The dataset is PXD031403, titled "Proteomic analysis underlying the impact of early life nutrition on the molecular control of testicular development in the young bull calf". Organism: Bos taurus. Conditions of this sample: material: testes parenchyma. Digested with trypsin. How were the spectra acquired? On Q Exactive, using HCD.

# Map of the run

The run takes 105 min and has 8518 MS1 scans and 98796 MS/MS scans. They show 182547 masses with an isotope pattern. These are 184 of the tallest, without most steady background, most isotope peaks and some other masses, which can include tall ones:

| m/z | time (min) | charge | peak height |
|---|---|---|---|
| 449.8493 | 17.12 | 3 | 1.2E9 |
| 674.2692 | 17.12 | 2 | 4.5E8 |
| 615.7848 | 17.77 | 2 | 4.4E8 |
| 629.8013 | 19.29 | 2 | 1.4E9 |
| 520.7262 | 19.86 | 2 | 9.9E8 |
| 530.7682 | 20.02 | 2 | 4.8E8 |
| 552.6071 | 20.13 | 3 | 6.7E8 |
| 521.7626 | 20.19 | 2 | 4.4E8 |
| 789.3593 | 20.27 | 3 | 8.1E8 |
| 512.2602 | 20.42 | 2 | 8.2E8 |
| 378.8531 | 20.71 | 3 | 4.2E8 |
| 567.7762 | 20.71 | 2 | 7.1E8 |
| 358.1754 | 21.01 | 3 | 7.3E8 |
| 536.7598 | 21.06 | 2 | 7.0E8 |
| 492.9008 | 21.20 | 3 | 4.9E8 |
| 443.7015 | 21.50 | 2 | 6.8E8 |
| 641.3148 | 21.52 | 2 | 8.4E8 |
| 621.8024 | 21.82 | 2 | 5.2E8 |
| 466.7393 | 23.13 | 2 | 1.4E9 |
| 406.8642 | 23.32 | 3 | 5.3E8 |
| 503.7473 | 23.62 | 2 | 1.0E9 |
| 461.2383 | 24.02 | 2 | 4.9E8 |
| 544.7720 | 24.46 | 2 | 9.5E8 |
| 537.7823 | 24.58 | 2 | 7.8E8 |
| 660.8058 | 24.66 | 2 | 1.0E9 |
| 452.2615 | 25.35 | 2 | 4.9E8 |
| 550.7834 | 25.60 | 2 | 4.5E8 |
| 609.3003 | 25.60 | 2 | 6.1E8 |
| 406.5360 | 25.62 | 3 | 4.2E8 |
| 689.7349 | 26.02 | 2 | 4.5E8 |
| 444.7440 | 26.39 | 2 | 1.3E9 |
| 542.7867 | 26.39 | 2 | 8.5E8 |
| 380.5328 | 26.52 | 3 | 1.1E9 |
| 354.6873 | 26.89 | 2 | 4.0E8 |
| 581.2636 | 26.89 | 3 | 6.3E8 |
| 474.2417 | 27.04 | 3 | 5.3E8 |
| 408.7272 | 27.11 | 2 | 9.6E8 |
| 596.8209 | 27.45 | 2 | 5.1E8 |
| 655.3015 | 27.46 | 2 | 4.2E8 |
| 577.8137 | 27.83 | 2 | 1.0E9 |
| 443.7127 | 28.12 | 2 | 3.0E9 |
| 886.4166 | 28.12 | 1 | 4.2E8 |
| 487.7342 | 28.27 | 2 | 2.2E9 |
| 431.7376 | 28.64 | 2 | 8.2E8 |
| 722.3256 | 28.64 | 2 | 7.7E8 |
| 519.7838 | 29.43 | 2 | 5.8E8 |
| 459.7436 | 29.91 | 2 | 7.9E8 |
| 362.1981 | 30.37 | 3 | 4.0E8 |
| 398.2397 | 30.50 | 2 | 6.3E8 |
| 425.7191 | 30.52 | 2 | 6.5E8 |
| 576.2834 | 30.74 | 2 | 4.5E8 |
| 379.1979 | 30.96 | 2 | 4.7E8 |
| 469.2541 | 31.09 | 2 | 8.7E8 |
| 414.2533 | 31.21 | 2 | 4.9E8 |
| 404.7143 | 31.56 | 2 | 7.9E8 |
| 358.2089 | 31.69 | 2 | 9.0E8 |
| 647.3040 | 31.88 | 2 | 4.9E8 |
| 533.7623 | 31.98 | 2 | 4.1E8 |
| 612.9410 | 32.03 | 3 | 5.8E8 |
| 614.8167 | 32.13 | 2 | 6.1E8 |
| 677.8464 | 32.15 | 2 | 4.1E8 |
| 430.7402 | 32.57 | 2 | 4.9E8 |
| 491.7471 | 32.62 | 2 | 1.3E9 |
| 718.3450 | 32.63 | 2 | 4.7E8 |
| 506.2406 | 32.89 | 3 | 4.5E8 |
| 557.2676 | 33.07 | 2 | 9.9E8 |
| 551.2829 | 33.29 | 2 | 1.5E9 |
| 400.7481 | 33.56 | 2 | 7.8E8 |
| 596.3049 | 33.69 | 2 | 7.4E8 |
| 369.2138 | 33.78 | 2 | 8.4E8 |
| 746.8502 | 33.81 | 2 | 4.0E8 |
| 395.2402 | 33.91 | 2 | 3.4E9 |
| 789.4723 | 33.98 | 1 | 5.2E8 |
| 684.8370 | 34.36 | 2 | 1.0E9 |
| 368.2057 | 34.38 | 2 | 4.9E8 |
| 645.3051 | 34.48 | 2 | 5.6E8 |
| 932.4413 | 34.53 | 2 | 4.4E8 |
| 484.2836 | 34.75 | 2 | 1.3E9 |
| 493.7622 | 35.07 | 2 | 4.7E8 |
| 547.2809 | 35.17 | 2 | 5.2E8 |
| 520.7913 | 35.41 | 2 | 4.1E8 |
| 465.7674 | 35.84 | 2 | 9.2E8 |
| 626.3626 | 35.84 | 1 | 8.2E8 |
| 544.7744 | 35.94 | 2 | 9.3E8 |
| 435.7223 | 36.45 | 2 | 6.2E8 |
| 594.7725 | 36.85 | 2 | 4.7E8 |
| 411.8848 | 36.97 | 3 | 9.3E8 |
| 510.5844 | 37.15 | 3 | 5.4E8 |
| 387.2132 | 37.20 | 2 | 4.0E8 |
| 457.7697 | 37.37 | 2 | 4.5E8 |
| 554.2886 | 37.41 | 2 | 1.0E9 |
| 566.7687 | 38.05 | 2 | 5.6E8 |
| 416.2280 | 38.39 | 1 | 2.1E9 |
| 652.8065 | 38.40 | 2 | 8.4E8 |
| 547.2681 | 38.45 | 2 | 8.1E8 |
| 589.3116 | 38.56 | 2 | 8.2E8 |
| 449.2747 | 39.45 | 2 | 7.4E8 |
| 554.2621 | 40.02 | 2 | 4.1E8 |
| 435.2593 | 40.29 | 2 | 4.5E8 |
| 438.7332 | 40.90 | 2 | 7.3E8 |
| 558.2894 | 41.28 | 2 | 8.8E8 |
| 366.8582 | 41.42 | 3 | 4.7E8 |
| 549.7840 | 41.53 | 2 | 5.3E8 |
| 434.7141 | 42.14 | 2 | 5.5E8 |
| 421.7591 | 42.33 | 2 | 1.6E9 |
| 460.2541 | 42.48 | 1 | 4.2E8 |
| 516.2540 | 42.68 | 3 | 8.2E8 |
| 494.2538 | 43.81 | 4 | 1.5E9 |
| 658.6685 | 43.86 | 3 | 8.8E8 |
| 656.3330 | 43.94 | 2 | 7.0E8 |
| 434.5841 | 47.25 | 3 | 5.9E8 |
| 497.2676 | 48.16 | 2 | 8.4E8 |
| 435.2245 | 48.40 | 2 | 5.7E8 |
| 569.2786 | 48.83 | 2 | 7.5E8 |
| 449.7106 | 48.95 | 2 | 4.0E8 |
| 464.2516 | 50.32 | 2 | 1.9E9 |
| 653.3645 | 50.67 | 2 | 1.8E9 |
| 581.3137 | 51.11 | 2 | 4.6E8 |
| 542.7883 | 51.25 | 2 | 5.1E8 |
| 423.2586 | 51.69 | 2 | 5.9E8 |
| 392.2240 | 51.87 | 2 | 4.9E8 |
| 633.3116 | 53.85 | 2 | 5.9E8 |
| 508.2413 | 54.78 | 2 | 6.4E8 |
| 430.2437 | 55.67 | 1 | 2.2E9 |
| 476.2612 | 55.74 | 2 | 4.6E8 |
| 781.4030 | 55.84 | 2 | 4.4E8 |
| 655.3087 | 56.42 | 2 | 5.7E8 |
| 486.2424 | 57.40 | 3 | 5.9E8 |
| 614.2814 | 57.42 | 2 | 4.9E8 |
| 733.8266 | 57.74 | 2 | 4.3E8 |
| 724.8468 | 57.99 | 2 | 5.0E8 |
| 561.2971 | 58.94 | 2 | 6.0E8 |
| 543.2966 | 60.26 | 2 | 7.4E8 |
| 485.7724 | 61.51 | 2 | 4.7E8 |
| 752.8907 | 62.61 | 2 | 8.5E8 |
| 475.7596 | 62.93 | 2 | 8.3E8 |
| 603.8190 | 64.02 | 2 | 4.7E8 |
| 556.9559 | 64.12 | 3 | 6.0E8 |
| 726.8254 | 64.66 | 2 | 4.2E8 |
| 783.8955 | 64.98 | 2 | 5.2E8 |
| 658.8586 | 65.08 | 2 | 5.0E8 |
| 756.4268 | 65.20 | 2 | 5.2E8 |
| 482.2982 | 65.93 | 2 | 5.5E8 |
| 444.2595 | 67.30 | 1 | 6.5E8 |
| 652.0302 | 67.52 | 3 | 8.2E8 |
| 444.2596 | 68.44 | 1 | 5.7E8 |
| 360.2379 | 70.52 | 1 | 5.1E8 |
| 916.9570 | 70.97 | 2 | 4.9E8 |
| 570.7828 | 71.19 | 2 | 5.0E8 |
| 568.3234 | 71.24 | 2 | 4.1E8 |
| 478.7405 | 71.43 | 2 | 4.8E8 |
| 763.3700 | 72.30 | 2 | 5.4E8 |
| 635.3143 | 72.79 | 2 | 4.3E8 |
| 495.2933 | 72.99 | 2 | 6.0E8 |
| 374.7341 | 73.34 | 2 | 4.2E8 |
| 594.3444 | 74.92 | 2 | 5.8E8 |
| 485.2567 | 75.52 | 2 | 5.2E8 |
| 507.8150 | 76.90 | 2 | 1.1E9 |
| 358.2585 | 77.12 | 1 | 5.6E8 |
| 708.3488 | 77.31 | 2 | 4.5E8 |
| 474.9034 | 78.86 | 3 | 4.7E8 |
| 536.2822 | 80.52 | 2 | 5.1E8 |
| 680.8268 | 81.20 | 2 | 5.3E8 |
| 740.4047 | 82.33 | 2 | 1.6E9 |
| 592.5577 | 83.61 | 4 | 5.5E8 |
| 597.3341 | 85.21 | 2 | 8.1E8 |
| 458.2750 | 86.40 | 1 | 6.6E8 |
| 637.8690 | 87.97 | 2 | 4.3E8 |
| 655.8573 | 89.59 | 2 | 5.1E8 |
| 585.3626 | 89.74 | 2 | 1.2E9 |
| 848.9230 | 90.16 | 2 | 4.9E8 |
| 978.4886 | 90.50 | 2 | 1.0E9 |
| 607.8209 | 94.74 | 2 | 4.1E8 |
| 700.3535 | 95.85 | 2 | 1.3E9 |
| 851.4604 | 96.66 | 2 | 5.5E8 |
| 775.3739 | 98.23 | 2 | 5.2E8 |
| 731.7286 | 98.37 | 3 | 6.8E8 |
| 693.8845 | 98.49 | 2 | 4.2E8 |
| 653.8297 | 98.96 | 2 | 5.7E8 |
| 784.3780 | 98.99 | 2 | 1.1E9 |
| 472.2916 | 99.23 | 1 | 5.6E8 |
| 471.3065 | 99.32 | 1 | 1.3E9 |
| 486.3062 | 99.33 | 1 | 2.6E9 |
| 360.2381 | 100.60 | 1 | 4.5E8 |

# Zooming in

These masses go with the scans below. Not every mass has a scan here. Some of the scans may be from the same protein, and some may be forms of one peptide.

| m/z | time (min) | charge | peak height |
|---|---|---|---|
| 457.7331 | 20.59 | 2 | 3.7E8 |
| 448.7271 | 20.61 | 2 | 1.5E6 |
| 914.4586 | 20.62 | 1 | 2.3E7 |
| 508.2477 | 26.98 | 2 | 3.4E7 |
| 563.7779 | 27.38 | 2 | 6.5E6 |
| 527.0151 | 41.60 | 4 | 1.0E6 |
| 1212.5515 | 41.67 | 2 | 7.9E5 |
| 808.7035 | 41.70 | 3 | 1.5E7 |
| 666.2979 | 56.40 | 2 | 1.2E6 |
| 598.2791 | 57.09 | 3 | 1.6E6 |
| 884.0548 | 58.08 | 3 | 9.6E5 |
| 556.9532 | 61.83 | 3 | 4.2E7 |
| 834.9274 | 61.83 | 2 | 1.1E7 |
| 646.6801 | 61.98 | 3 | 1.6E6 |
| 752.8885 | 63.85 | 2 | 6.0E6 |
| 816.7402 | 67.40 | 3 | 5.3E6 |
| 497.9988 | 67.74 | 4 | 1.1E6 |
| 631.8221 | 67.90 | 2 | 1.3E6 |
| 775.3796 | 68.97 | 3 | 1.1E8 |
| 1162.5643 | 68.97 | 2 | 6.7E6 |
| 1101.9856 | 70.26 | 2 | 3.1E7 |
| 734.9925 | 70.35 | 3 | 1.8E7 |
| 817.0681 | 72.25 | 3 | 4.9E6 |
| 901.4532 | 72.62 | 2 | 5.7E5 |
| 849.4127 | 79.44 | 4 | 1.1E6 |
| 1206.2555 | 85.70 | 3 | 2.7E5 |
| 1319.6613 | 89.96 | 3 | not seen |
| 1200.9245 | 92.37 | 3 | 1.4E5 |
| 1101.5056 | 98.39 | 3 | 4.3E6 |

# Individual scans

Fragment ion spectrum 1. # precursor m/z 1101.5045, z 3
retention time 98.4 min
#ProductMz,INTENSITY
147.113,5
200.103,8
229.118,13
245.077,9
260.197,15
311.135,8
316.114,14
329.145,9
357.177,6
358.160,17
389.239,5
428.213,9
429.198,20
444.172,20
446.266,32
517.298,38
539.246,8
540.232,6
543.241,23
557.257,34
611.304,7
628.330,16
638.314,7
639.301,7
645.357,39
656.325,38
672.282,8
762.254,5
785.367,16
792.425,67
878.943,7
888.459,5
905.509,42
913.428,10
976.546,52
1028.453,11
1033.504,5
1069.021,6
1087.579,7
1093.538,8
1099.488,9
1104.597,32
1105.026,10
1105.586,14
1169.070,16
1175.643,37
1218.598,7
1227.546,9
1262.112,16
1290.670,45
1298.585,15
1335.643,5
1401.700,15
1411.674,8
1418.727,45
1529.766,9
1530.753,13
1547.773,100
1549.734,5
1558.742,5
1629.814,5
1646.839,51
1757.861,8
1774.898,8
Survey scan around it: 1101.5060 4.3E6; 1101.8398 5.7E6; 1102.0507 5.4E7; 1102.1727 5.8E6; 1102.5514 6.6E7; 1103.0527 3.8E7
Annotated peaks:
- 147.113: y1 +K
- 1033.504: y17 2+
- 1069.021: y18 2+ +A
- 1169.070: y20 2+ +EA
- 1218.598: y21 2+ +V
- 1262.112: y22 2+ +S
- 1335.643: y23 2+ +F
Putative IDs:
1) EMEENFSVEAANYQDTIGRLQDEIQNMK [90%]
Looks chimeric with: IDEAQVEQDAQALFQAGELK, charge 2, m/z 1102.05; its peaks: b2 229.118, y2 260.197, b3 358.160, y3 389.239, b4 429.198, y5 517.298, b5 557.257, y6 645.357, b6 656.325, b7 785.367, y7 792.425, y8 905.509, b8 913.428, y9 976.546, b9 1028.453, b10 1099.488, y11 1175.643, b11 1227.546, y12 1290.670, b12 1298.585, b13 1411.674, y13 1418.727, y14 1547.773, b14 1558.742, y15 1646.839, y16 1774.898

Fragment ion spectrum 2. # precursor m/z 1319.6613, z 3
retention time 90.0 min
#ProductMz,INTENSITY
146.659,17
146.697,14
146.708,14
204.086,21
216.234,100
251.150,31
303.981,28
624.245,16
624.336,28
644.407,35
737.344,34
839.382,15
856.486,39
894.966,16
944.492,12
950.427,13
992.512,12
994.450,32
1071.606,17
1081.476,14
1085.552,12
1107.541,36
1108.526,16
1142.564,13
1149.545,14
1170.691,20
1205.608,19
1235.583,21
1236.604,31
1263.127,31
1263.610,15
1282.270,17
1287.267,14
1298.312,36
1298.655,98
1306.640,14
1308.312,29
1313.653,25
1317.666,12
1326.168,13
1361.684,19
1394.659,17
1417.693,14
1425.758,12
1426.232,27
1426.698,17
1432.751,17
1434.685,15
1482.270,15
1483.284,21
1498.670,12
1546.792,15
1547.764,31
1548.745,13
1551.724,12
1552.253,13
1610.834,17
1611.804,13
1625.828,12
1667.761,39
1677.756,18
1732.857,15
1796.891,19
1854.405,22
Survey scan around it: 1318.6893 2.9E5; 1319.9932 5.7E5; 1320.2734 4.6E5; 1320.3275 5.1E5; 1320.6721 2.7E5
Annotated peaks:
- 644.407: y6
- 856.486: y8 +PD
- 1071.606: y10 +SK
- 1170.691: y11 +V
- 1432.751: y13 +M(ox)D
- 894.966: y16 2+ +QID
- 944.492: y17 2+ +V
- 1326.168: y23 2+
- 1361.684: y24 2+ +A
- 1482.270: y26 2+ +LQ
- 1546.792: y27 2+ +E
- 1610.834: y28 2+ +Q
- 251.150: b2 +LH
- 737.344: b6
- 994.450: b8 +QE
- 1107.541: b9 +L
- 1235.583: b10 +Q
- 1306.640: b11 +A
- 1434.685: b12 +Q
- 1547.764: b13 +I
- 1205.608: b20 2+
- 1263.127: b21 2+ +D
- 1317.666: y23-NH3 2+
- 1313.653: p-H2O 3+
Putative IDs:
1) LHDEEIQELQAQIQEQHVQIDM(ox)DVSKPDLTAALR [99%]

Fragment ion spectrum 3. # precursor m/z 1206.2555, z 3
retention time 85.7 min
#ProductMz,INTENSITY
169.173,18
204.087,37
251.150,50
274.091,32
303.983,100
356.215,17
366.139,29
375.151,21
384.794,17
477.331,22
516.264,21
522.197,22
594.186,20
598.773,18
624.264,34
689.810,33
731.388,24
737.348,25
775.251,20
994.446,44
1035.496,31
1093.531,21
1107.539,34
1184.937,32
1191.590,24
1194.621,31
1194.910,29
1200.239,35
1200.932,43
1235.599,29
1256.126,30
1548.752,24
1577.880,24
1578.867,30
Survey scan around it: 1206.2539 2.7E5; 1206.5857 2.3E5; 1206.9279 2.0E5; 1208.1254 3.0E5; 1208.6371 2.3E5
Against scan 2, this peptide measures about 340.22 Da lighter. Recurring here: scan 2's b2, b6, b8, b9 and b10. Moved by the same mass, divided by the ion's charge: that scan's b20 2+ to 1035.496 (b17 2+ here), y8 to 516.264 (y5 here), y10 to 731.388 (y7 here), y24 2+ to 1191.590 (y21 2+ here).
Annotated peaks:
- 516.264: y5
- 731.388: y7 +SK
- 1191.590: y21 2+
- 251.150: b2 +LH
- 624.264: b5 +DEE
- 737.348: b6 +I
- 994.446: b8 +QE
- 1107.539: b9 +L
- 1235.599: b10 +Q
- 1035.496: b17 2+
- 1200.239: p-H2O 3+
Putative IDs:
1) LHDEEIQELQAQIQEQHVQIDM(ox)DVSKPDLTA [90%]

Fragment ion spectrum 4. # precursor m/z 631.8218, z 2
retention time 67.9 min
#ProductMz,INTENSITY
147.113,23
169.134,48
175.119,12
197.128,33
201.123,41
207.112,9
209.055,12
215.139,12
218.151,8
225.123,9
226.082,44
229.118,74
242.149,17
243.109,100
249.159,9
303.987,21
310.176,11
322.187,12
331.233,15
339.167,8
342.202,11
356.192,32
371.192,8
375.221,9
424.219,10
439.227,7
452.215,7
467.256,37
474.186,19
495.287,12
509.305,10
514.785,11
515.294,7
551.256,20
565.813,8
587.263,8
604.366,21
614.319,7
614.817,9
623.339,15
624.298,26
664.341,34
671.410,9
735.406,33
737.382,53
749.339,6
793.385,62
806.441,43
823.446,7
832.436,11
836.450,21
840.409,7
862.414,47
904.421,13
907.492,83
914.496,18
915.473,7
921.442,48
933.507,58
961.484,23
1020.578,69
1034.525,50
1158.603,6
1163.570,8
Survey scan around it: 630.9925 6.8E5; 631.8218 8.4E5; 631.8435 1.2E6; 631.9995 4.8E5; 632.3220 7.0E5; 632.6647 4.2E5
Annotated peaks:
- 322.187: y2 +RF
- 551.256: y4 +ND
- 664.341: y5 +L
- 793.385: y6 +E
- 921.442: y7 +Q
- 1034.525: y8 +L
- 1163.570: y9 +E
- 229.118: b2 +VE
- 342.202: b3 +L
- 904.421: y7-NH3
- 452.215: y7-H2O 2+
- 201.123: a2
- 371.192: int ELQ
Putative IDs:
1) VELQELNDRF [99%]

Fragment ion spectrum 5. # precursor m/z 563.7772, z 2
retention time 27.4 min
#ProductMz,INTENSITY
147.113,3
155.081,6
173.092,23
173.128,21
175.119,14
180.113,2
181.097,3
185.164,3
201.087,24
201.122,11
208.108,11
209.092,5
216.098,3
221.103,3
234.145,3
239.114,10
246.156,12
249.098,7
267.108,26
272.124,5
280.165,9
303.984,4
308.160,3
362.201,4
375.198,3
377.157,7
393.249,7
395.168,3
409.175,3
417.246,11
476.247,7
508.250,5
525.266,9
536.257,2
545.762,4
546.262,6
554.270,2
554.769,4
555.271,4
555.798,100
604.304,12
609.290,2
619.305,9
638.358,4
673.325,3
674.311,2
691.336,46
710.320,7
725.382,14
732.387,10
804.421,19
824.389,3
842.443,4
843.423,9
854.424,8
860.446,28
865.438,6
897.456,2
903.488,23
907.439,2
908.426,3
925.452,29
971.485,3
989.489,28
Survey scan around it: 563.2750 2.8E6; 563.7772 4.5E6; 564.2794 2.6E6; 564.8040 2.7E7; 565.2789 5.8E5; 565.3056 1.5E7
Annotated peaks:
- 175.119: y1 +R
- 417.246: y3 +LE
- 619.305: y5 +SD
- 732.387: y6 +I
- 860.446: y7 +Q
- 989.489: y8 +E
- 267.108: b2 +HE
- 395.168: b3 +Q
- 508.250: b4 +I
- 842.443: y7-H2O
- 843.423: y7-NH3
- 971.485: y8-H2O
- 249.098: b2-H2O
- 377.157: b3-H2O
- 239.114: a2
- 554.769: p-H2O 2+
- 555.271: p-H2O 2+ isotope
Putative IDs:
1) HEQISDLER [99%]
Looks chimeric with: AEAESLYQSK, charge 2, m/z 563.27; its peaks: y1 147.113, b2 201.087, y2 234.145, b3 272.124, y3 362.201, y4 525.266, y6 725.382, y7 854.424

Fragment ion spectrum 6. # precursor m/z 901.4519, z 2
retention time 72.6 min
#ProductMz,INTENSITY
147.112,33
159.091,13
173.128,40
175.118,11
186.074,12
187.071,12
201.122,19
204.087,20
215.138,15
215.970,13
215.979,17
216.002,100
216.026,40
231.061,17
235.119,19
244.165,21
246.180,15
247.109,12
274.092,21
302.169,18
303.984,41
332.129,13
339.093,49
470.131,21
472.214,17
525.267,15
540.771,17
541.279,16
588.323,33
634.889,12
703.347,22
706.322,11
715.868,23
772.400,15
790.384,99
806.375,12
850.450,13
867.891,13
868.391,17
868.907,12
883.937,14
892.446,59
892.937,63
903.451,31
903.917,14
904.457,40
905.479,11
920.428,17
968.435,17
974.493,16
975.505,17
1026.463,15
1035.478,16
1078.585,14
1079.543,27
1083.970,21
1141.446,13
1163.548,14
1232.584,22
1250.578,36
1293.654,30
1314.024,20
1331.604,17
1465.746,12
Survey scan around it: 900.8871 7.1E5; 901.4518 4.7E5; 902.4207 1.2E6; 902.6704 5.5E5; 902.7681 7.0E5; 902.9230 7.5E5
Annotated peaks:
- 147.112: y1 +K
- 850.450: y7
- 1078.585: y9 +VE
- 1293.654: y11 +SQ
- 715.868: y12 2+ +H
- 772.400: y13 2+ +L
- 706.322: b6-H2O
- 806.375: b7-NH3
- 892.446: p-H2O 2+
- 892.937: p-NH3 2+
Putative IDs:
1) EELHSQVELLNSFEK [90%]

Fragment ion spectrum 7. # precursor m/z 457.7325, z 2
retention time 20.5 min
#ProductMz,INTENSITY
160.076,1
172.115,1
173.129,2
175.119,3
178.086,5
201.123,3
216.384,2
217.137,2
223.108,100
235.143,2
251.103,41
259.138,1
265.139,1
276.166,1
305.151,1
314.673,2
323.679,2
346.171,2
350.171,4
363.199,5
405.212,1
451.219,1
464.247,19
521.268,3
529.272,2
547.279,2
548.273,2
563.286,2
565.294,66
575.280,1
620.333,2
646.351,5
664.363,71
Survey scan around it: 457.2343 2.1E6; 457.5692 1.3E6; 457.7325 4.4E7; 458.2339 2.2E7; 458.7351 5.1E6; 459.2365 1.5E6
Annotated peaks:
- 175.119: y1 +R
- 276.166: y2 +T
- 363.199: y3 +S
- 464.247: y4 +T
- 565.294: y5 +T
- 664.363: y6 +V
- 251.103: b2 +SY
- 350.171: b3 +V
- 451.219: b4 +T
- 259.138: y2-NH3
- 346.171: y3-NH3
- 547.279: y5-H2O
- 548.273: y5-NH3
- 646.351: y6-H2O
- 323.679: y6-H2O 2+
- 405.212: y7-H2O 2+
- 223.108: a2
- 173.129: int VT-CO
- 201.123: int VT
Putative IDs:
1) SYVTTSTR [99%]

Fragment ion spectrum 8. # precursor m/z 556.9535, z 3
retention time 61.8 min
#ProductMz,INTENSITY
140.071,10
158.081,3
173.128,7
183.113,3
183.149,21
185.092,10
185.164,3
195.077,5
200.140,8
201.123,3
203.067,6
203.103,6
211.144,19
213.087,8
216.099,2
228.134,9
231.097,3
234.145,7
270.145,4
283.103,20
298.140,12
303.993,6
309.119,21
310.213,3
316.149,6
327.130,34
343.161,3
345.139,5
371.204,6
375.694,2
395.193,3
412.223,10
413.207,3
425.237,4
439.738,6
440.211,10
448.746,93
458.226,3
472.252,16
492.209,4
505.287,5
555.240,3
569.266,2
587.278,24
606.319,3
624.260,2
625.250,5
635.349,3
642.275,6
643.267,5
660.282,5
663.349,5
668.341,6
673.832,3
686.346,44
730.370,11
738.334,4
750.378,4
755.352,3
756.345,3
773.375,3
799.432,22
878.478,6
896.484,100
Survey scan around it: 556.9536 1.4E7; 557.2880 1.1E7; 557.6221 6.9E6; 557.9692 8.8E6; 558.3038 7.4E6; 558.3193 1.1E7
Annotated peaks:
- 234.145: y2 +SK
- 371.204: y3 +H
- 472.252: y4 +T
- 587.278: y5 +D
- 686.346: y6 +V
- 799.432: y7 +L
- 896.484: y8 +P
- 448.746: y8 2+
- 505.287: y9 2+ +L
- 606.319: y11 2+ +DS
- 231.097: b2 +ET
- 345.139: b3 +N
- 458.226: b4 +L
- 660.282: b6 +DS
- 773.375: b7 +L
- 569.266: y5-H2O
- 668.341: y6-H2O
- 878.478: y8-H2O
- 439.738: y8-H2O 2+
- 213.087: b2-H2O
- 327.130: b3-H2O
- 440.211: b4-H2O
- 555.240: b5-H2O
- 642.275: b6-H2O
- 755.352: b7-H2O
- 756.345: b7-NH3
- 203.103: a2
- 173.128: int SL-CO
- 183.113: int SL-H2O
- 183.149: int LP-CO
- 200.140: int NL-CO
- 201.123: int SL
- 203.067: int DS
- 211.144: int LP
- 216.099: int TN
- 228.134: int NL
- 298.140: int LDS-H2O
- 310.213: int PLV
- 316.149: int LDS
- 343.161: int NLD
- 425.237: int PLVD
- 663.349: int PLVDTH
Putative IDs:
1) ETNLDSLPLVDTHSK [99%]

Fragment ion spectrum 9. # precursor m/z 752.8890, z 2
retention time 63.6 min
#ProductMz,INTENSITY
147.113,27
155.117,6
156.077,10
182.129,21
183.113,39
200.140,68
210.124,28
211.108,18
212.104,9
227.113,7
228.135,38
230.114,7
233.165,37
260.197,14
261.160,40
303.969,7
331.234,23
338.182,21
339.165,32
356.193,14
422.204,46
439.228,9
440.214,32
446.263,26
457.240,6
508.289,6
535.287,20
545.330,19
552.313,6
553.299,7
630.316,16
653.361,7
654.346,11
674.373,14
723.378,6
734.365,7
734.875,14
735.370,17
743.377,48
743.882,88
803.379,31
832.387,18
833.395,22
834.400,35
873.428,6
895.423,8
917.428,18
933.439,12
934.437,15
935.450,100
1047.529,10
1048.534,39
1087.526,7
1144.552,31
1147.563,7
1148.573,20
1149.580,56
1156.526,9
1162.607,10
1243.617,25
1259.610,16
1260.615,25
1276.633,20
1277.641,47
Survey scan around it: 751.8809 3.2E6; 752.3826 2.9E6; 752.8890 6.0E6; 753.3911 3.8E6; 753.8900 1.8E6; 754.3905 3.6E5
Annotated peaks:
- 147.113: y1 +K
- 260.197: y2 +L
- 331.234: y3 +A
- 446.263: y4 +D
- 545.330: y5 +V
- 674.373: y6 +E
- 834.400: y7 +C(cam)
- 935.450: y8 +T
- 1048.534: y9 +L
- 1149.580: y10 +T
- 1277.641: y11 +Q
- 228.135: b2 +QV
- 356.193: b3 +Q
- 457.240: b4 +T
- 1260.615: y11-NH3
- 630.316: y11-H2O 2+
- 210.124: b2-H2O
- 211.108: b2-NH3
- 338.182: b3-H2O
- 339.165: b3-NH3
- 439.228: b4-H2O
- 440.214: b4-NH3
- 552.313: b5-H2O
- 553.299: b5-NH3
- 653.361: b6-H2O
- 654.346: b6-NH3
- 1156.526: b10-H2O
- 200.140: a2
- 743.882: p-H2O 2+
- 212.104: int QT-H2O
- 230.114: int QT
Putative IDs:
1) QVQTLTC(cam)EVDALK [99%]
Looks chimeric with: IFVGGLNPEATEEK, charge 2, m/z 752.39; its peaks: b2 261.160, y7 803.379, y10 1087.526, y11 1144.552, y12 1243.617

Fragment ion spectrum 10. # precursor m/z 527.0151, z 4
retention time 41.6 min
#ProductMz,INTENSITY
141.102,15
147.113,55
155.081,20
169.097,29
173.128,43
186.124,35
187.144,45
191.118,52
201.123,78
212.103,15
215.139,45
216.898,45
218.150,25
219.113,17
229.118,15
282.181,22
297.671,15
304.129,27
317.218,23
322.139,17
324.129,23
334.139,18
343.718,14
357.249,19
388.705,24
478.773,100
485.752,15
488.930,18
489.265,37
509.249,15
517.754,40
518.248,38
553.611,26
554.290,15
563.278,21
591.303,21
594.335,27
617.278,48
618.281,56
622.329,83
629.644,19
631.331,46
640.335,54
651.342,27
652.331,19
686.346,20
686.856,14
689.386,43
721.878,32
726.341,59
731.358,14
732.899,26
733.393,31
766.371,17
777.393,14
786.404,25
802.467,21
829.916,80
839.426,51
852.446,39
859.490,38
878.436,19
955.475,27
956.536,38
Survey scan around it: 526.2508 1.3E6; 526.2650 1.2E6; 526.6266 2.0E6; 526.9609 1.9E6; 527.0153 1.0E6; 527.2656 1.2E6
Annotated peaks:
- 147.113: y1 +K
- 218.150: y2 +A
- 343.718: y6 2+
- 686.346: y12 2+
- 721.878: y13 2+ +A
- 786.404: y14 2+ +E
- 829.916: y15 2+ +S
- 553.611: y15 3+
- 591.303: y16 3+ +L
- 629.644: y17 3+ +D
- 219.113: b2 +FA
- 334.139: b3 +D
- 201.123: y2-NH3
- 777.393: y14-H2O 2+
- 191.118: a2
Putative IDs:
1) FADLSEAANRN(deam)NDALRQAK [35%]
2) FADLSEAAN(deam)RNNDALRQAK [30%]
3) FADLSEAANRNN(deam)DALRQAK [20%]
4) FADLSEAANR(cit)NNDALRQAK [5%]

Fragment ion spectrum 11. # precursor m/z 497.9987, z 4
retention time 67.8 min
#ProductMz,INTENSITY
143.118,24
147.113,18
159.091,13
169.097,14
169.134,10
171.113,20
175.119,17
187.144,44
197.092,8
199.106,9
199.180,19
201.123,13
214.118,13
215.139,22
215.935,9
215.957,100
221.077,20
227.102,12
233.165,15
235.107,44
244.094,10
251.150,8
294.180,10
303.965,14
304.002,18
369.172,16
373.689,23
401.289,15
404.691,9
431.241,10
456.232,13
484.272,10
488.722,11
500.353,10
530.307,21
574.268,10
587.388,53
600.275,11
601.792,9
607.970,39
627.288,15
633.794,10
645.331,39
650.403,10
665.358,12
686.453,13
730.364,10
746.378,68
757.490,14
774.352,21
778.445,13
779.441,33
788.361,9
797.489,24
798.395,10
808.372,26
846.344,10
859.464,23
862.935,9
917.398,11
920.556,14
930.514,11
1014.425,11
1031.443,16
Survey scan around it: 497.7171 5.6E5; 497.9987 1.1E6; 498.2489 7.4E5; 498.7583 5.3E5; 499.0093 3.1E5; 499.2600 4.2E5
Annotated peaks:
- 147.113: y1 +K
- 294.180: y2 +F
- 431.241: y3 +H
- 530.307: y4 +V
- 645.331: y5 +D
- 746.378: y6 +T
- 373.689: y6 2+
- 859.464: y7 +L
- 930.514: y8 +A
- 214.118: b2 +VN
- 197.092: b2-NH3
Putative IDs:
1) VNESTHYDLALTDVHFK [99%]

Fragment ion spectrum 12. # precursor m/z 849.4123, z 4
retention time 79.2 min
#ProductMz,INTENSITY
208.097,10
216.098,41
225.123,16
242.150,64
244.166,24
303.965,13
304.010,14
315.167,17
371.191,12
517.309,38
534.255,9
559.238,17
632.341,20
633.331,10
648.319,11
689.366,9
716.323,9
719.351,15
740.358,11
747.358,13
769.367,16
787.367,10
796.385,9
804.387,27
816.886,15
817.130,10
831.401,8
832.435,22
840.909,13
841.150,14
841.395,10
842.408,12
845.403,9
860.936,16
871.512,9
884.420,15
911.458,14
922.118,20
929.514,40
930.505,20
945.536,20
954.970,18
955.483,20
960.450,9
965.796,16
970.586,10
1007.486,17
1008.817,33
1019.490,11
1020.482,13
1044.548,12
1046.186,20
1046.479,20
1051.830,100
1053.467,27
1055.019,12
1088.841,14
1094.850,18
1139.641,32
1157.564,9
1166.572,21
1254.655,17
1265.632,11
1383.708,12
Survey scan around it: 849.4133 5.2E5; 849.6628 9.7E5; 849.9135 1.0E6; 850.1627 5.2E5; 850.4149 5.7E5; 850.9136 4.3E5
Annotated peaks:
- 517.309: y5
- 632.341: y6 +N(deam)
- 747.358: y7 +D
- 740.358: y13 2+
- 804.387: y14 2+ +Q
- 860.936: y15 2+ +L
- 911.458: y16 2+ +T
- 954.970: y17 2+ +S
- 1019.490: y18 2+ +E
- 1055.019: y19 2+ +A
- 884.420: y23 3+
- 922.118: y24 3+ +L
- 965.796: y25 3+ +M
- 1008.817: y26 3+ +E
- 1051.830: y27 3+ +E
- 242.150: b2 +LQ
- 371.191: b3 +E
- 1157.564: b9
- 787.367: b13 2+
- 769.367: b19 3+
- 225.123: b2-NH3
- 216.098: int QS
Putative IDs:
1) LQEEMLQREEAESTLQSFRQDVDN(deam)ASLAR [98%]

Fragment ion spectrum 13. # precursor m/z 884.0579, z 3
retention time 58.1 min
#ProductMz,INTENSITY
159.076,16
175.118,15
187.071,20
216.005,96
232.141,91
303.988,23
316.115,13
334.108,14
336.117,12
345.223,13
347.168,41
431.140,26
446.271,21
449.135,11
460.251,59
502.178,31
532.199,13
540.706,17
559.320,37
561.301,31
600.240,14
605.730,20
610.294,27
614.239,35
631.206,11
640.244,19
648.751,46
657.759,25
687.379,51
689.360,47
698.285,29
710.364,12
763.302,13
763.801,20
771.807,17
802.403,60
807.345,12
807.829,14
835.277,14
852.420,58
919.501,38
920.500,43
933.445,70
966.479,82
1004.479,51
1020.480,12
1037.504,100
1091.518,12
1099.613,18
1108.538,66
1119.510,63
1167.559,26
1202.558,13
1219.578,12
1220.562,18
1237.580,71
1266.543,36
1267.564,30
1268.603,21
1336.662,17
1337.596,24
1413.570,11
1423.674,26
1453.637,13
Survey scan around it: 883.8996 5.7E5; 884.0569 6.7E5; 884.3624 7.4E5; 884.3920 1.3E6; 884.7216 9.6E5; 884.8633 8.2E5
Annotated peaks:
- 175.118: y1 +R
- 232.141: y2 +G
- 345.223: y3 +I
- 446.271: y4 +T
- 561.301: y5 +D
- 689.360: y6 +Q
- 852.420: y7 +Y
- 966.479: y8 +N
- 1037.504: y9 +A
- 1108.538: y10 +A
- 1237.580: y11 +E
- 1336.662: y12 +V
- 1423.674: y13 +S
- 540.706: b8 2+
- 614.239: b9 2+ +F
- 657.759: b10 2+ +S
- 1413.570: b11 +V
- 771.807: b12 2+ +E
- 807.345: b13 2+ +A
- 1020.480: y9-NH3
- 1091.518: y10-NH3
- 1219.578: y11-H2O
- 1220.562: y11-NH3
- 610.294: y11-H2O 2+
- 532.199: b8-NH3 2+
- 605.730: b9-NH3 2+
- 648.751: b10-H2O 2+
- 698.285: b11-H2O 2+
- 763.302: b12-NH3 2+
- 763.801: b12-NH3 2+ isotope
Putative IDs:
1) QM(ox)REM(ox)EENFSVEAANYQDTIGR [99%]
Looks chimeric with: DAEDAM(ox)DAMDGAVLDGR, charge 2, m/z 884.36; its peaks: b2 187.071, b3 316.115, y3 347.168, b4 431.140, y4 460.251, b5 502.178, y5 559.320, y7 687.379, y8 802.403, b8 835.277, y9 933.445, y10 1004.479, y11 1119.510, y12 1266.543

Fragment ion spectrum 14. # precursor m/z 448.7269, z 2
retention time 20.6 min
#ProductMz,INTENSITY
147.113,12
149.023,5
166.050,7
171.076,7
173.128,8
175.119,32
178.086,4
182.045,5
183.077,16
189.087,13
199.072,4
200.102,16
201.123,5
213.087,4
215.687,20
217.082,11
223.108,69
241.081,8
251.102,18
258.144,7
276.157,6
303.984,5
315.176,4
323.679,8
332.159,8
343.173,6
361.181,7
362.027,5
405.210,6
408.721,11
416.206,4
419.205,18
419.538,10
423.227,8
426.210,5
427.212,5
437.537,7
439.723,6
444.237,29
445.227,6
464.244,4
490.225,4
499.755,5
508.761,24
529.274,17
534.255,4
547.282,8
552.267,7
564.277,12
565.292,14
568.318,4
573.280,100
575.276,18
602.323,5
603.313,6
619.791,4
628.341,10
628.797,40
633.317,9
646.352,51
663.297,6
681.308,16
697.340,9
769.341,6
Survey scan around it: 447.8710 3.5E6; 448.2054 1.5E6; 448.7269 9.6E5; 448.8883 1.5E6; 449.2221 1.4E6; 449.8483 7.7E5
Annotated peaks:
- 175.119: y1 +R
- 464.244: y4 +TST
- 547.282: y5 +T(-h2o)
- 646.352: y6 +V
- 323.679: y6 2+
- 405.210: y7 2+ +Y
- 251.102: b2 +SY
- 534.255: b5 +VT(-h2o)T
- 529.274: y5-H2O
- 628.341: y6-H2O
- 332.159: b3-H2O
- 223.108: a2
- 439.723: p-H2O 2+
Putative IDs:
1) SYVT(-h2o)TSTR [30%]
2) SYVTTST(-h2o)R [20%]
3) SYVTTS(-h2o)TR [15%]
4) SYVTT(-h2o)STR [10%]

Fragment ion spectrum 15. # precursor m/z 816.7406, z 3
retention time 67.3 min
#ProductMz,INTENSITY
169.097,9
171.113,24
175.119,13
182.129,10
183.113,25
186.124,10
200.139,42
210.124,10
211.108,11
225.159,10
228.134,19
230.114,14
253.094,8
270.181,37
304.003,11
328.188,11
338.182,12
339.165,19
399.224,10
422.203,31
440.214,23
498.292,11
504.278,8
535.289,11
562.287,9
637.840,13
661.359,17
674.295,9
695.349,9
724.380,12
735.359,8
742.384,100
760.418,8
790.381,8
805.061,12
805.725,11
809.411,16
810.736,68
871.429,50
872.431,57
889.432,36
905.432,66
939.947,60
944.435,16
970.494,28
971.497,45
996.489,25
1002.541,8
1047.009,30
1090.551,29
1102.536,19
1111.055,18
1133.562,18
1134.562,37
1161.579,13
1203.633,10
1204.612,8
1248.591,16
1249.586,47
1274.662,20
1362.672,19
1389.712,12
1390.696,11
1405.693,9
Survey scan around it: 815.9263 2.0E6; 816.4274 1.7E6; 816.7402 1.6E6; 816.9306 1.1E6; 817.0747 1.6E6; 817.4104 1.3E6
Compared with scan 9, this peptide measures about 943.44 Da heavier. The peaks in common include that scan's b2. Moved by the same mass: that scan's y1 to 1090.551 (y9 here), y2 to 1203.633 (y10 here), y3 to 1274.662 (y11 here), y4 to 1389.712 (y12 here).
Annotated peaks:
- 175.119: y1 +R
- 504.278: y4 +SLE
- 905.432: y8
- 1090.551: y9 +K(cam)
- 1203.633: y10 +L
- 1274.662: y11 +A
- 637.840: y11 2+
- 1389.712: y12 +D
- 695.349: y12 2+
- 809.411: y14 2+ +EV
- 889.432: y15 2+ +C(cam)
- 939.947: y16 2+ +T
- 996.489: y17 2+ +L
- 1047.009: y18 2+ +T
- 1111.055: y19 2+ +Q
- 228.134: b2 +QV
- 1102.536: y19-NH3 2+
- 210.124: b2-H2O
- 211.108: b2-NH3
- 338.182: b3-H2O
- 339.165: b3-NH3
- 440.214: b4-NH3
- 200.139: a2
- 810.736: p-H2O 3+
- 230.114: int QT
- 399.224: int VDAL
Putative IDs:
1) QVQTLTC(cam)EVDALK(cam)GTNESLER [75%]

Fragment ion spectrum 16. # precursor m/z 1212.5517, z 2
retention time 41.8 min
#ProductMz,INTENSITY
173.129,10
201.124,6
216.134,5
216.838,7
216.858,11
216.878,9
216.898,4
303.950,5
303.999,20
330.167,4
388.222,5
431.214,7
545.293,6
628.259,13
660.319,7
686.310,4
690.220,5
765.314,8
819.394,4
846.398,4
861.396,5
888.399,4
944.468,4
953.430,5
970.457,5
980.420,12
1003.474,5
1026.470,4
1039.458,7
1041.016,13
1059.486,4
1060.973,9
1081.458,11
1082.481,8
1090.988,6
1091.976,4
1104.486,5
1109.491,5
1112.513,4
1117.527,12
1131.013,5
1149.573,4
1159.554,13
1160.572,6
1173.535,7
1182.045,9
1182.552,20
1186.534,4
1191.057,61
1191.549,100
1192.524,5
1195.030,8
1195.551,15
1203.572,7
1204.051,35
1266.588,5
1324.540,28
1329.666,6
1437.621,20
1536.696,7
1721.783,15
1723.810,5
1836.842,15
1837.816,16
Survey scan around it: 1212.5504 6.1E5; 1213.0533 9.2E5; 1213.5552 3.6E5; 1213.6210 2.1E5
Annotated peaks:
- 628.259: y5
- 765.314: y6 +H
- 980.420: y8 +SQ
- 1081.458: y9 +T
- 1324.540: y11 +NE
- 1437.621: y12 +I
- 1536.696: y13 +V
- 1721.783: y15 +GQ
- 861.396: y15 2+
- 201.124: b2 +TV
- 330.167: b3 +E
- 431.214: b4 +T
- 888.399: b8
- 1082.481: b19 2+
- 1039.458: y18-NH3 2+
- 686.310: b6-NH3
- 970.457: b9-NH3
- 173.129: a2
- 1204.051: p-NH3 2+
Putative IDs:
1) TVETR(cit)DGQVINETSQHHDDLE [99%]

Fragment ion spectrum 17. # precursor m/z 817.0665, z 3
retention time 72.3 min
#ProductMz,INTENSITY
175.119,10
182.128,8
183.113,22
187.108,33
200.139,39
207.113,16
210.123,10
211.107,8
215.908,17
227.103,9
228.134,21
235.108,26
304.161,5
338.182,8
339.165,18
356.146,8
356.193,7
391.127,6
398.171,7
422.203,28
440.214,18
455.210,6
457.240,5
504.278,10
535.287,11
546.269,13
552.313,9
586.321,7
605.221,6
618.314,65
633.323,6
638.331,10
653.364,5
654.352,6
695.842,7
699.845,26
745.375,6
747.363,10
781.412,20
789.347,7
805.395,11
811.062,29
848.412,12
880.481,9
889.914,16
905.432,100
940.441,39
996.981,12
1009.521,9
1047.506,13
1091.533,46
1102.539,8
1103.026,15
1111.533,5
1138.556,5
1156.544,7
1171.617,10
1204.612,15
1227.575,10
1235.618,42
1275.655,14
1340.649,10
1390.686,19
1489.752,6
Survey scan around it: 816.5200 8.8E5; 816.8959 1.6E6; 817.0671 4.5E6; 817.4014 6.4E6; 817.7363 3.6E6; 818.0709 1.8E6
Compared with scan 9, this peptide measures about 944.41 Da heavier. The peaks in common include scan 9's b2, b3 and b4. Moved by the same mass: that scan's y1 to 1091.533 (y9 here), y2 to 1204.612 (y10 here), y3 to 1275.655 (y11 here), y4 to 1390.686 (y12 here), y5 to 1489.752 (y13 here).
Annotated peaks:
- 175.119: y1 +R
- 304.161: y2 +E
- 504.278: y4 +SL
- 633.323: y5 +E
- 747.363: y6 +N
- 848.412: y7 +T
- 905.432: y8 +G
- 1091.533: y9 +K(cm)
- 546.269: y9 2+
- 1204.612: y10 +L
- 1275.655: y11 +A
- 638.331: y11 2+
- 1390.686: y12 +D
- 695.842: y12 2+
- 1489.752: y13 +V
- 745.375: y13 2+
- 889.914: y15 2+ +C(cam)E
- 940.441: y16 2+ +T
- 996.981: y17 2+ +L
- 1047.506: y18 2+ +T
- 1111.533: y19 2+ +Q
- 228.134: b2 +QV
- 356.193: b3 +Q
- 457.240: b4 +T
- 1103.026: y19-NH3 2+
- 210.123: b2-H2O
- 211.107: b2-NH3
- 338.182: b3-H2O
- 339.165: b3-NH3
- 440.214: b4-NH3
- 552.313: b5-H2O
- 653.364: b6-H2O
- 1227.575: b11-H2O
- 1340.649: b12-H2O
- 200.139: a2
- 811.062: p-H2O 3+
- 391.127: int TC(cam)E
Putative IDs:
1) QVQTLTC(cam)EVDALK(cm)GTNESLER [75%]

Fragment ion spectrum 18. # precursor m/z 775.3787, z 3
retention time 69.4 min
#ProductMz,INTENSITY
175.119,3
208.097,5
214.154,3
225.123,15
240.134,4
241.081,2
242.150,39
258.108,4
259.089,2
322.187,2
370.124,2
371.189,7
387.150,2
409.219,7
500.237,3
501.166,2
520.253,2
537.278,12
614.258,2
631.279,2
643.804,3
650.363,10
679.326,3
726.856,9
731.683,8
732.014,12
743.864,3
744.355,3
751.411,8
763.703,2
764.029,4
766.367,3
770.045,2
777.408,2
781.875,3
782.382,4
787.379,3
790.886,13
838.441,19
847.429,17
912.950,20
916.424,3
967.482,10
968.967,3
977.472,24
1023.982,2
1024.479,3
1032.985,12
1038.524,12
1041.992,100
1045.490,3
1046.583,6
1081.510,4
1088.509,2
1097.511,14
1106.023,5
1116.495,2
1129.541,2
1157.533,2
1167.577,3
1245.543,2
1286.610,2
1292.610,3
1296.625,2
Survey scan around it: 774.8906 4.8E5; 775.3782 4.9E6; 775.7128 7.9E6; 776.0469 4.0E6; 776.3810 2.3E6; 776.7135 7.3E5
Annotated peaks:
- 175.119: y1 +R
- 322.187: y2 +F
- 409.219: y3 +S
- 537.278: y4 +Q
- 650.363: y5 +L
- 751.411: y6 +T
- 838.441: y7 +S
- 967.482: y8 +E
- 1038.524: y9 +A
- 1167.577: y10 +E
- 726.856: y12 2+ +RE
- 790.886: y13 2+ +Q
- 847.429: y14 2+ +L
- 912.950: y15 2+ +M
- 977.472: y16 2+ +E
- 1041.992: y17 2+ +E
- 1106.023: y18 2+ +Q
- 242.150: b2 +LQ
- 371.189: b3 +E
- 500.237: b4 +E
- 631.279: b5 +M
- 744.355: b6 +L
- 1286.610: b10
- 643.804: b10 2+
- 679.326: b11 2+ +A
- 520.253: y4-NH3
- 781.875: y13-H2O 2+
- 782.382: y13-NH3 2+
- 968.967: y16-NH3 2+
- 1032.985: y17-H2O 2+
- 1097.511: y18-NH3 2+
- 225.123: b2-NH3
- 614.258: b5-NH3
- 214.154: a2
- 258.108: int QE
- 387.150: int QEE
Putative IDs:
1) LQEEMLQREEAESTLQSFR [99%]

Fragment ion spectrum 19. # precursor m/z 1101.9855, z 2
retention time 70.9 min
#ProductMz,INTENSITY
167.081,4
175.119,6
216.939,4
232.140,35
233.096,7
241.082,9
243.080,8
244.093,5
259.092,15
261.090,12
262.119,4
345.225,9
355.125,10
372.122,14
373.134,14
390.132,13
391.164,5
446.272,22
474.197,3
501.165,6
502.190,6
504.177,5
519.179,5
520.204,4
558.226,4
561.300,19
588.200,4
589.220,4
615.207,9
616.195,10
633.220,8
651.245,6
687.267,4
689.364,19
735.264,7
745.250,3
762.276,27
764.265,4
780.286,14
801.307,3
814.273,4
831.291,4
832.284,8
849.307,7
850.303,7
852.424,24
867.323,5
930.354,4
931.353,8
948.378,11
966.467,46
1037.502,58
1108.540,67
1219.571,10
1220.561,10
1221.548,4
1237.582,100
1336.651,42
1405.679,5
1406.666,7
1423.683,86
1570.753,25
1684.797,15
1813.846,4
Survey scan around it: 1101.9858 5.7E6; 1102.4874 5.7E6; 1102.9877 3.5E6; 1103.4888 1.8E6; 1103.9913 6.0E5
Relative to scan 13, the neutral mass is about 447.20 Da lighter. Recurring here: that scan's y6, y7, y8, y9, y10, y11, y12 and y13.
Annotated peaks:
- 175.119: y1 +R
- 232.140: y2 +G
- 345.225: y3 +I
- 446.272: y4 +T
- 561.300: y5 +D
- 689.364: y6 +Q
- 852.424: y7 +Y
- 966.467: y8 +N
- 1037.502: y9 +A
- 1108.540: y10 +A
- 1237.582: y11 +E
- 1336.651: y12 +V
- 1423.683: y13 +S
- 1570.753: y14 +F
- 1684.797: y15 +N
- 1813.846: y16 +E
- 261.090: b2 +EM
- 390.132: b3 +E
- 519.179: b4 +E
- 633.220: b5 +N
- 780.286: b6 +F
- 867.323: b7 +S
- 1219.571: y11-H2O
- 1220.561: y11-NH3
- 1405.679: y13-H2O
- 1406.666: y13-NH3
- 243.080: b2-H2O
- 372.122: b3-H2O
- 501.165: b4-H2O
- 615.207: b5-H2O
- 616.195: b5-NH3
- 762.276: b6-H2O
- 849.307: b7-H2O
- 948.378: b8-H2O
- 233.096: a2
- 241.082: int EE-H2O
- 244.093: int EN
- 259.092: int EE
- 262.119: int NF
- 355.125: int EEN-H2O
- 373.134: int EEN
- 391.164: int ENF
- 504.177: int MEEN
- 520.204: int EENF
- 850.303: b7-H2O isotope
Putative IDs:
1) EMEENFSVEAANYQDTIGR [99%]

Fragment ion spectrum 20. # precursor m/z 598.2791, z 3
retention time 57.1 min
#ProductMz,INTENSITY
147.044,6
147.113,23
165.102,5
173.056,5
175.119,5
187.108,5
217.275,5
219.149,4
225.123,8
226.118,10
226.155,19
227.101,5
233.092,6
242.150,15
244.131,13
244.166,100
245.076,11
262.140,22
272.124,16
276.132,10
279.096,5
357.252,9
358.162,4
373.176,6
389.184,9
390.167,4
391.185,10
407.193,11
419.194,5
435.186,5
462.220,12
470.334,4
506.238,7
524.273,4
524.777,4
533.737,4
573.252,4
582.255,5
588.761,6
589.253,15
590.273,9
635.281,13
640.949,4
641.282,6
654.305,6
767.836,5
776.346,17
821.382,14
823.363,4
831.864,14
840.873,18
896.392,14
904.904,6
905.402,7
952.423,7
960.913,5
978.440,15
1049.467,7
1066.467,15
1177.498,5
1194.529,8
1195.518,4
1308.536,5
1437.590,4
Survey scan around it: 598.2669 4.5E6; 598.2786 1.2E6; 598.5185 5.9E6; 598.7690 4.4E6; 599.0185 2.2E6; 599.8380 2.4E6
Annotated peaks:
- 175.119: y1 +R
- 506.238: y4 +EMA
- 635.281: y5 +E
- 821.382: y6 +K(cm)
- 952.423: y7 +M
- 1066.467: y8 +N
- 533.737: y8 2+
- 1194.529: y9 +Q
- 654.305: y10 2+ +I
- 776.346: y12 2+ +DE
- 242.150: b2 +LQ
- 1177.498: y9-NH3
- 588.761: y9-H2O 2+
- 589.253: y9-NH3 2+
- 767.836: y12-NH3 2+
- 831.864: y13-NH3 2+
- 225.123: b2-NH3
- 358.162: int DEI
Putative IDs:
1) LQDEIQNMK(cm)EEMAR [75%]

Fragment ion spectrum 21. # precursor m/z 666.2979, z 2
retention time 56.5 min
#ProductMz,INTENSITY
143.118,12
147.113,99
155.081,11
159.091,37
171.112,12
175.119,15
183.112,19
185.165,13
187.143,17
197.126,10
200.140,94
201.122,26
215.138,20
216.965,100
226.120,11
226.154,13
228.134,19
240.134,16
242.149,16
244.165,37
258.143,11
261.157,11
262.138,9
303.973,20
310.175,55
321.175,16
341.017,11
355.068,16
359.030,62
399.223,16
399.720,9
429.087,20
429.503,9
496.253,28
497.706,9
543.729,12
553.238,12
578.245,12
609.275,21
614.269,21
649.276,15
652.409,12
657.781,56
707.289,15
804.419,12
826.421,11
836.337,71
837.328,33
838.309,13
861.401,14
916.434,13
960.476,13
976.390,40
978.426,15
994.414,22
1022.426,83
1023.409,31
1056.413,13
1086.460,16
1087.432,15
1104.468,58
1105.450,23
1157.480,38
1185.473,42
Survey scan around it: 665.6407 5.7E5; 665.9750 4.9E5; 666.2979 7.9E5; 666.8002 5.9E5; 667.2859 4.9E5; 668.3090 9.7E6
Annotated peaks:
- 147.113: y1 +K
- 310.175: y2 +Y
- 496.253: y3 +W
- 976.390: y7
- 1104.468: y8 +Q
- 609.275: y9 2+ +L
- 228.134: b2 +NL
- 578.245: b5 +QE(na)A
- 707.289: b6 +E
- 836.337: b7 +E
- 1022.426: b8 +W
- 1185.473: b9 +Y
- 1086.460: y8-H2O
- 1087.432: y8-NH3
- 543.729: y8-H2O 2+
- 200.140: a2
- 1157.480: a9
- 657.781: p-NH3 2+
- 242.149: int LQ
- 159.091: W immonium
Putative IDs:
1) NLQEAEEWYK + a sodium ion in place of a proton (+21.982 Da) (site open) [90%]

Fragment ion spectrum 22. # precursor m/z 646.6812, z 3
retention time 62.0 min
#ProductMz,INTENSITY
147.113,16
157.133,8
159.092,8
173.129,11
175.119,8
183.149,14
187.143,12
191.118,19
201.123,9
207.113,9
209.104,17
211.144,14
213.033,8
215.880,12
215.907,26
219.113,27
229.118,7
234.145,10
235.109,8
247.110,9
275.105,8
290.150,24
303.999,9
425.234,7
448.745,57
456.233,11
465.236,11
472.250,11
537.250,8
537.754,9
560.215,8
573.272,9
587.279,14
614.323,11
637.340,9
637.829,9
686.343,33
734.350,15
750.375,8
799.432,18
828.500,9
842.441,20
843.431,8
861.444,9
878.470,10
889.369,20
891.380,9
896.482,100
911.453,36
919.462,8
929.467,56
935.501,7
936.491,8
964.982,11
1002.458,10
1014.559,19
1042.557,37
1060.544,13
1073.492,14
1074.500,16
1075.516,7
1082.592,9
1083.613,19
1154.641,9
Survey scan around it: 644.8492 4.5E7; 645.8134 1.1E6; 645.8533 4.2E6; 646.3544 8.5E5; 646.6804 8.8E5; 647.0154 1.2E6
Compared with scan 8, this peptide measures about 269.18 Da heavier. Recurring here: scan 8's y2, y4, y5, y6, y7, y8 and y8 2+. Shifted by that mass: scan 8's b3 to 614.323 (b5 here), b6 to 929.467 (b8 here), b7 to 1042.557 (b9 here).
Annotated peaks:
- 147.113: y1 +K
- 234.145: y2 +S
- 472.250: y4 +TH
- 587.279: y5 +D
- 686.343: y6 +V
- 799.432: y7 +L
- 896.482: y8 +P
- 448.745: y8 2+
- 614.323: b5
- 842.441: b7 +LD
- 929.467: b8 +S
- 465.236: b8 2+
- 1042.557: b9 +L
- 878.470: y8-H2O
- 191.118: b3-H2O 2+
- 911.453: b8-H2O
- 456.233: b8-H2O 2+
- 1014.559: a9
- 173.129: int SL-CO
- 183.149: int LP-CO
- 201.123: int SL
- 211.144: int LP
- 229.118: int LD
Putative IDs:
1) LRETNLDSLPLVDTHSK [99%]

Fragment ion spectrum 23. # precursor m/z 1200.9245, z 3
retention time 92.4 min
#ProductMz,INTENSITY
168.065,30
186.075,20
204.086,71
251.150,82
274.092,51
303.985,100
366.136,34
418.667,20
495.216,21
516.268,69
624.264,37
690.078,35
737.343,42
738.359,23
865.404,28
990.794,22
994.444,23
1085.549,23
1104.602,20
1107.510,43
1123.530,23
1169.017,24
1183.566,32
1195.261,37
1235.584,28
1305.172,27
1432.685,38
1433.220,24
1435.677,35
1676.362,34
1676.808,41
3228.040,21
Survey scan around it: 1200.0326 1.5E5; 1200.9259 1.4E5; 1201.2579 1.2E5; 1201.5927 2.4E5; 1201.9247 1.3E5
Compared with scan 3, this peptide measures about 15.99 Da lighter. The peaks in common include scan 3's b2, b5, b6, b8, b10 and y5.
Annotated peaks:
- 516.268: y5
- 1432.685: y13
- 1183.566: y21 2+
- 251.150: b2 +LH
- 495.216: b4 +DE
- 624.264: b5 +E
- 737.343: b6 +I
- 865.404: b7 +Q
- 994.444: b8 +E
- 1235.584: b10 +LQ
- 1435.677: b24 2+
- 1195.261: p-NH3 3+
Putative IDs:
1) LHDEEIQELQAQIQEQHVQIDMDVSKPDLTA [90%]

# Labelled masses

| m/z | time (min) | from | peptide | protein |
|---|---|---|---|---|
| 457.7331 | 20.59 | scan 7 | SYVTTSTR | VIM |
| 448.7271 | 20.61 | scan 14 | SYVT(-h2o)TSTR (only a guess) | VIM, if the peptide is right |
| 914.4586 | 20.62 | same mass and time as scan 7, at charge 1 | SYVTTSTR | VIM |
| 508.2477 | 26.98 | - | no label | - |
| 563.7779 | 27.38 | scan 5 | HEQISDLER | TPP2 |
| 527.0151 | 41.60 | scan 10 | FADLSEAANRN(deam)NDALRQAK (site uncertain) | VIM |
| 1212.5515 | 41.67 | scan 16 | TVETR(cit)DGQVINETSQHHDDLE | VIM |
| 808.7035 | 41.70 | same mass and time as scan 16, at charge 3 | TVETR(cit)DGQVINETSQHHDDLE | VIM |
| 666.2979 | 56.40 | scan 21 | NLQEAEEWYK with a sodium ion in place of a proton (+21.982 Da); the site is not settled | VIM (or a close relative) |
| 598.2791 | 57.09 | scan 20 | LQDEIQNMK(cm)EEMAR (uncertain) | VIM, if the peptide is right |
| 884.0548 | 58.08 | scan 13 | QM(ox)REM(ox)EENFSVEAANYQDTIGR | VIM |
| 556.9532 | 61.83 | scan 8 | ETNLDSLPLVDTHSK | VIM |
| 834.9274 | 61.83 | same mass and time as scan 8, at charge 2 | ETNLDSLPLVDTHSK | VIM |
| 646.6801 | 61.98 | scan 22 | LRETNLDSLPLVDTHSK | VIM |
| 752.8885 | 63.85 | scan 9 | QVQTLTC(cam)EVDALK | VIM |
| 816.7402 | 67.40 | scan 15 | QVQTLTC(cam)EVDALK(cam)GTNESLER (uncertain) | VIM, if the peptide is right |
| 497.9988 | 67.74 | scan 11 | VNESTHYDLALTDVHFK | TPP2 |
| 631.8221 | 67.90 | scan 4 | VELQELNDRF | VIM (or a close relative) |
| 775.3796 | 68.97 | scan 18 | LQEEMLQREEAESTLQSFR | VIM |
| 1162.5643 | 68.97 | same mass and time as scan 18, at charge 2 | LQEEMLQREEAESTLQSFR | VIM |
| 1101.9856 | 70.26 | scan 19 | EMEENFSVEAANYQDTIGR | VIM |
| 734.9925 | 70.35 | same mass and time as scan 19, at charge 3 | EMEENFSVEAANYQDTIGR | VIM |
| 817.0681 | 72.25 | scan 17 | QVQTLTC(cam)EVDALK(cm)GTNESLER (uncertain) | VIM, if the peptide is right |
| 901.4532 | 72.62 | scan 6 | EELHSQVELLNSFEK | TPP2 |
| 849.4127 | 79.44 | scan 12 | LQEEMLQREEAESTLQSFRQDVDN(deam)ASLAR | VIM |
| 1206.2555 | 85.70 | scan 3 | LHDEEIQELQAQIQEQHVQIDM(ox)DVSKPDLTA | VIM |
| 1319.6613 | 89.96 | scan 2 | LHDEEIQELQAQIQEQHVQIDM(ox)DVSKPDLTAALR | VIM |
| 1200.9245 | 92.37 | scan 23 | LHDEEIQELQAQIQEQHVQIDMDVSKPDLTA | VIM |
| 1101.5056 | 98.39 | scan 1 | EMEENFSVEAANYQDTIGRLQDEIQNMK | VIM |

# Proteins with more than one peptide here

- Scans 1, 2, 3, 4, 7, 8, 9, 10, 12, 13, 16, 18, 19, 21, 22 and 23: 15 peptides of Vimentin (VIM, P48616). These scans cover residues 29-36, 105-114, 189-217, 237-270, 283-292, 295-313, 322-334, 343-373, 423-439 and 446-466 of its 466 residues. 2 of the peptides could also come from a close relative. Scans 14, 15, 17 and 20 may belong here too.
- Scans 5, 6 and 11: 3 peptides of Tripeptidyl-peptidase 2 (TPP2, A5PK39). These scans cover residues 172-186, 639-655 and 894-902 of its 1249 residues.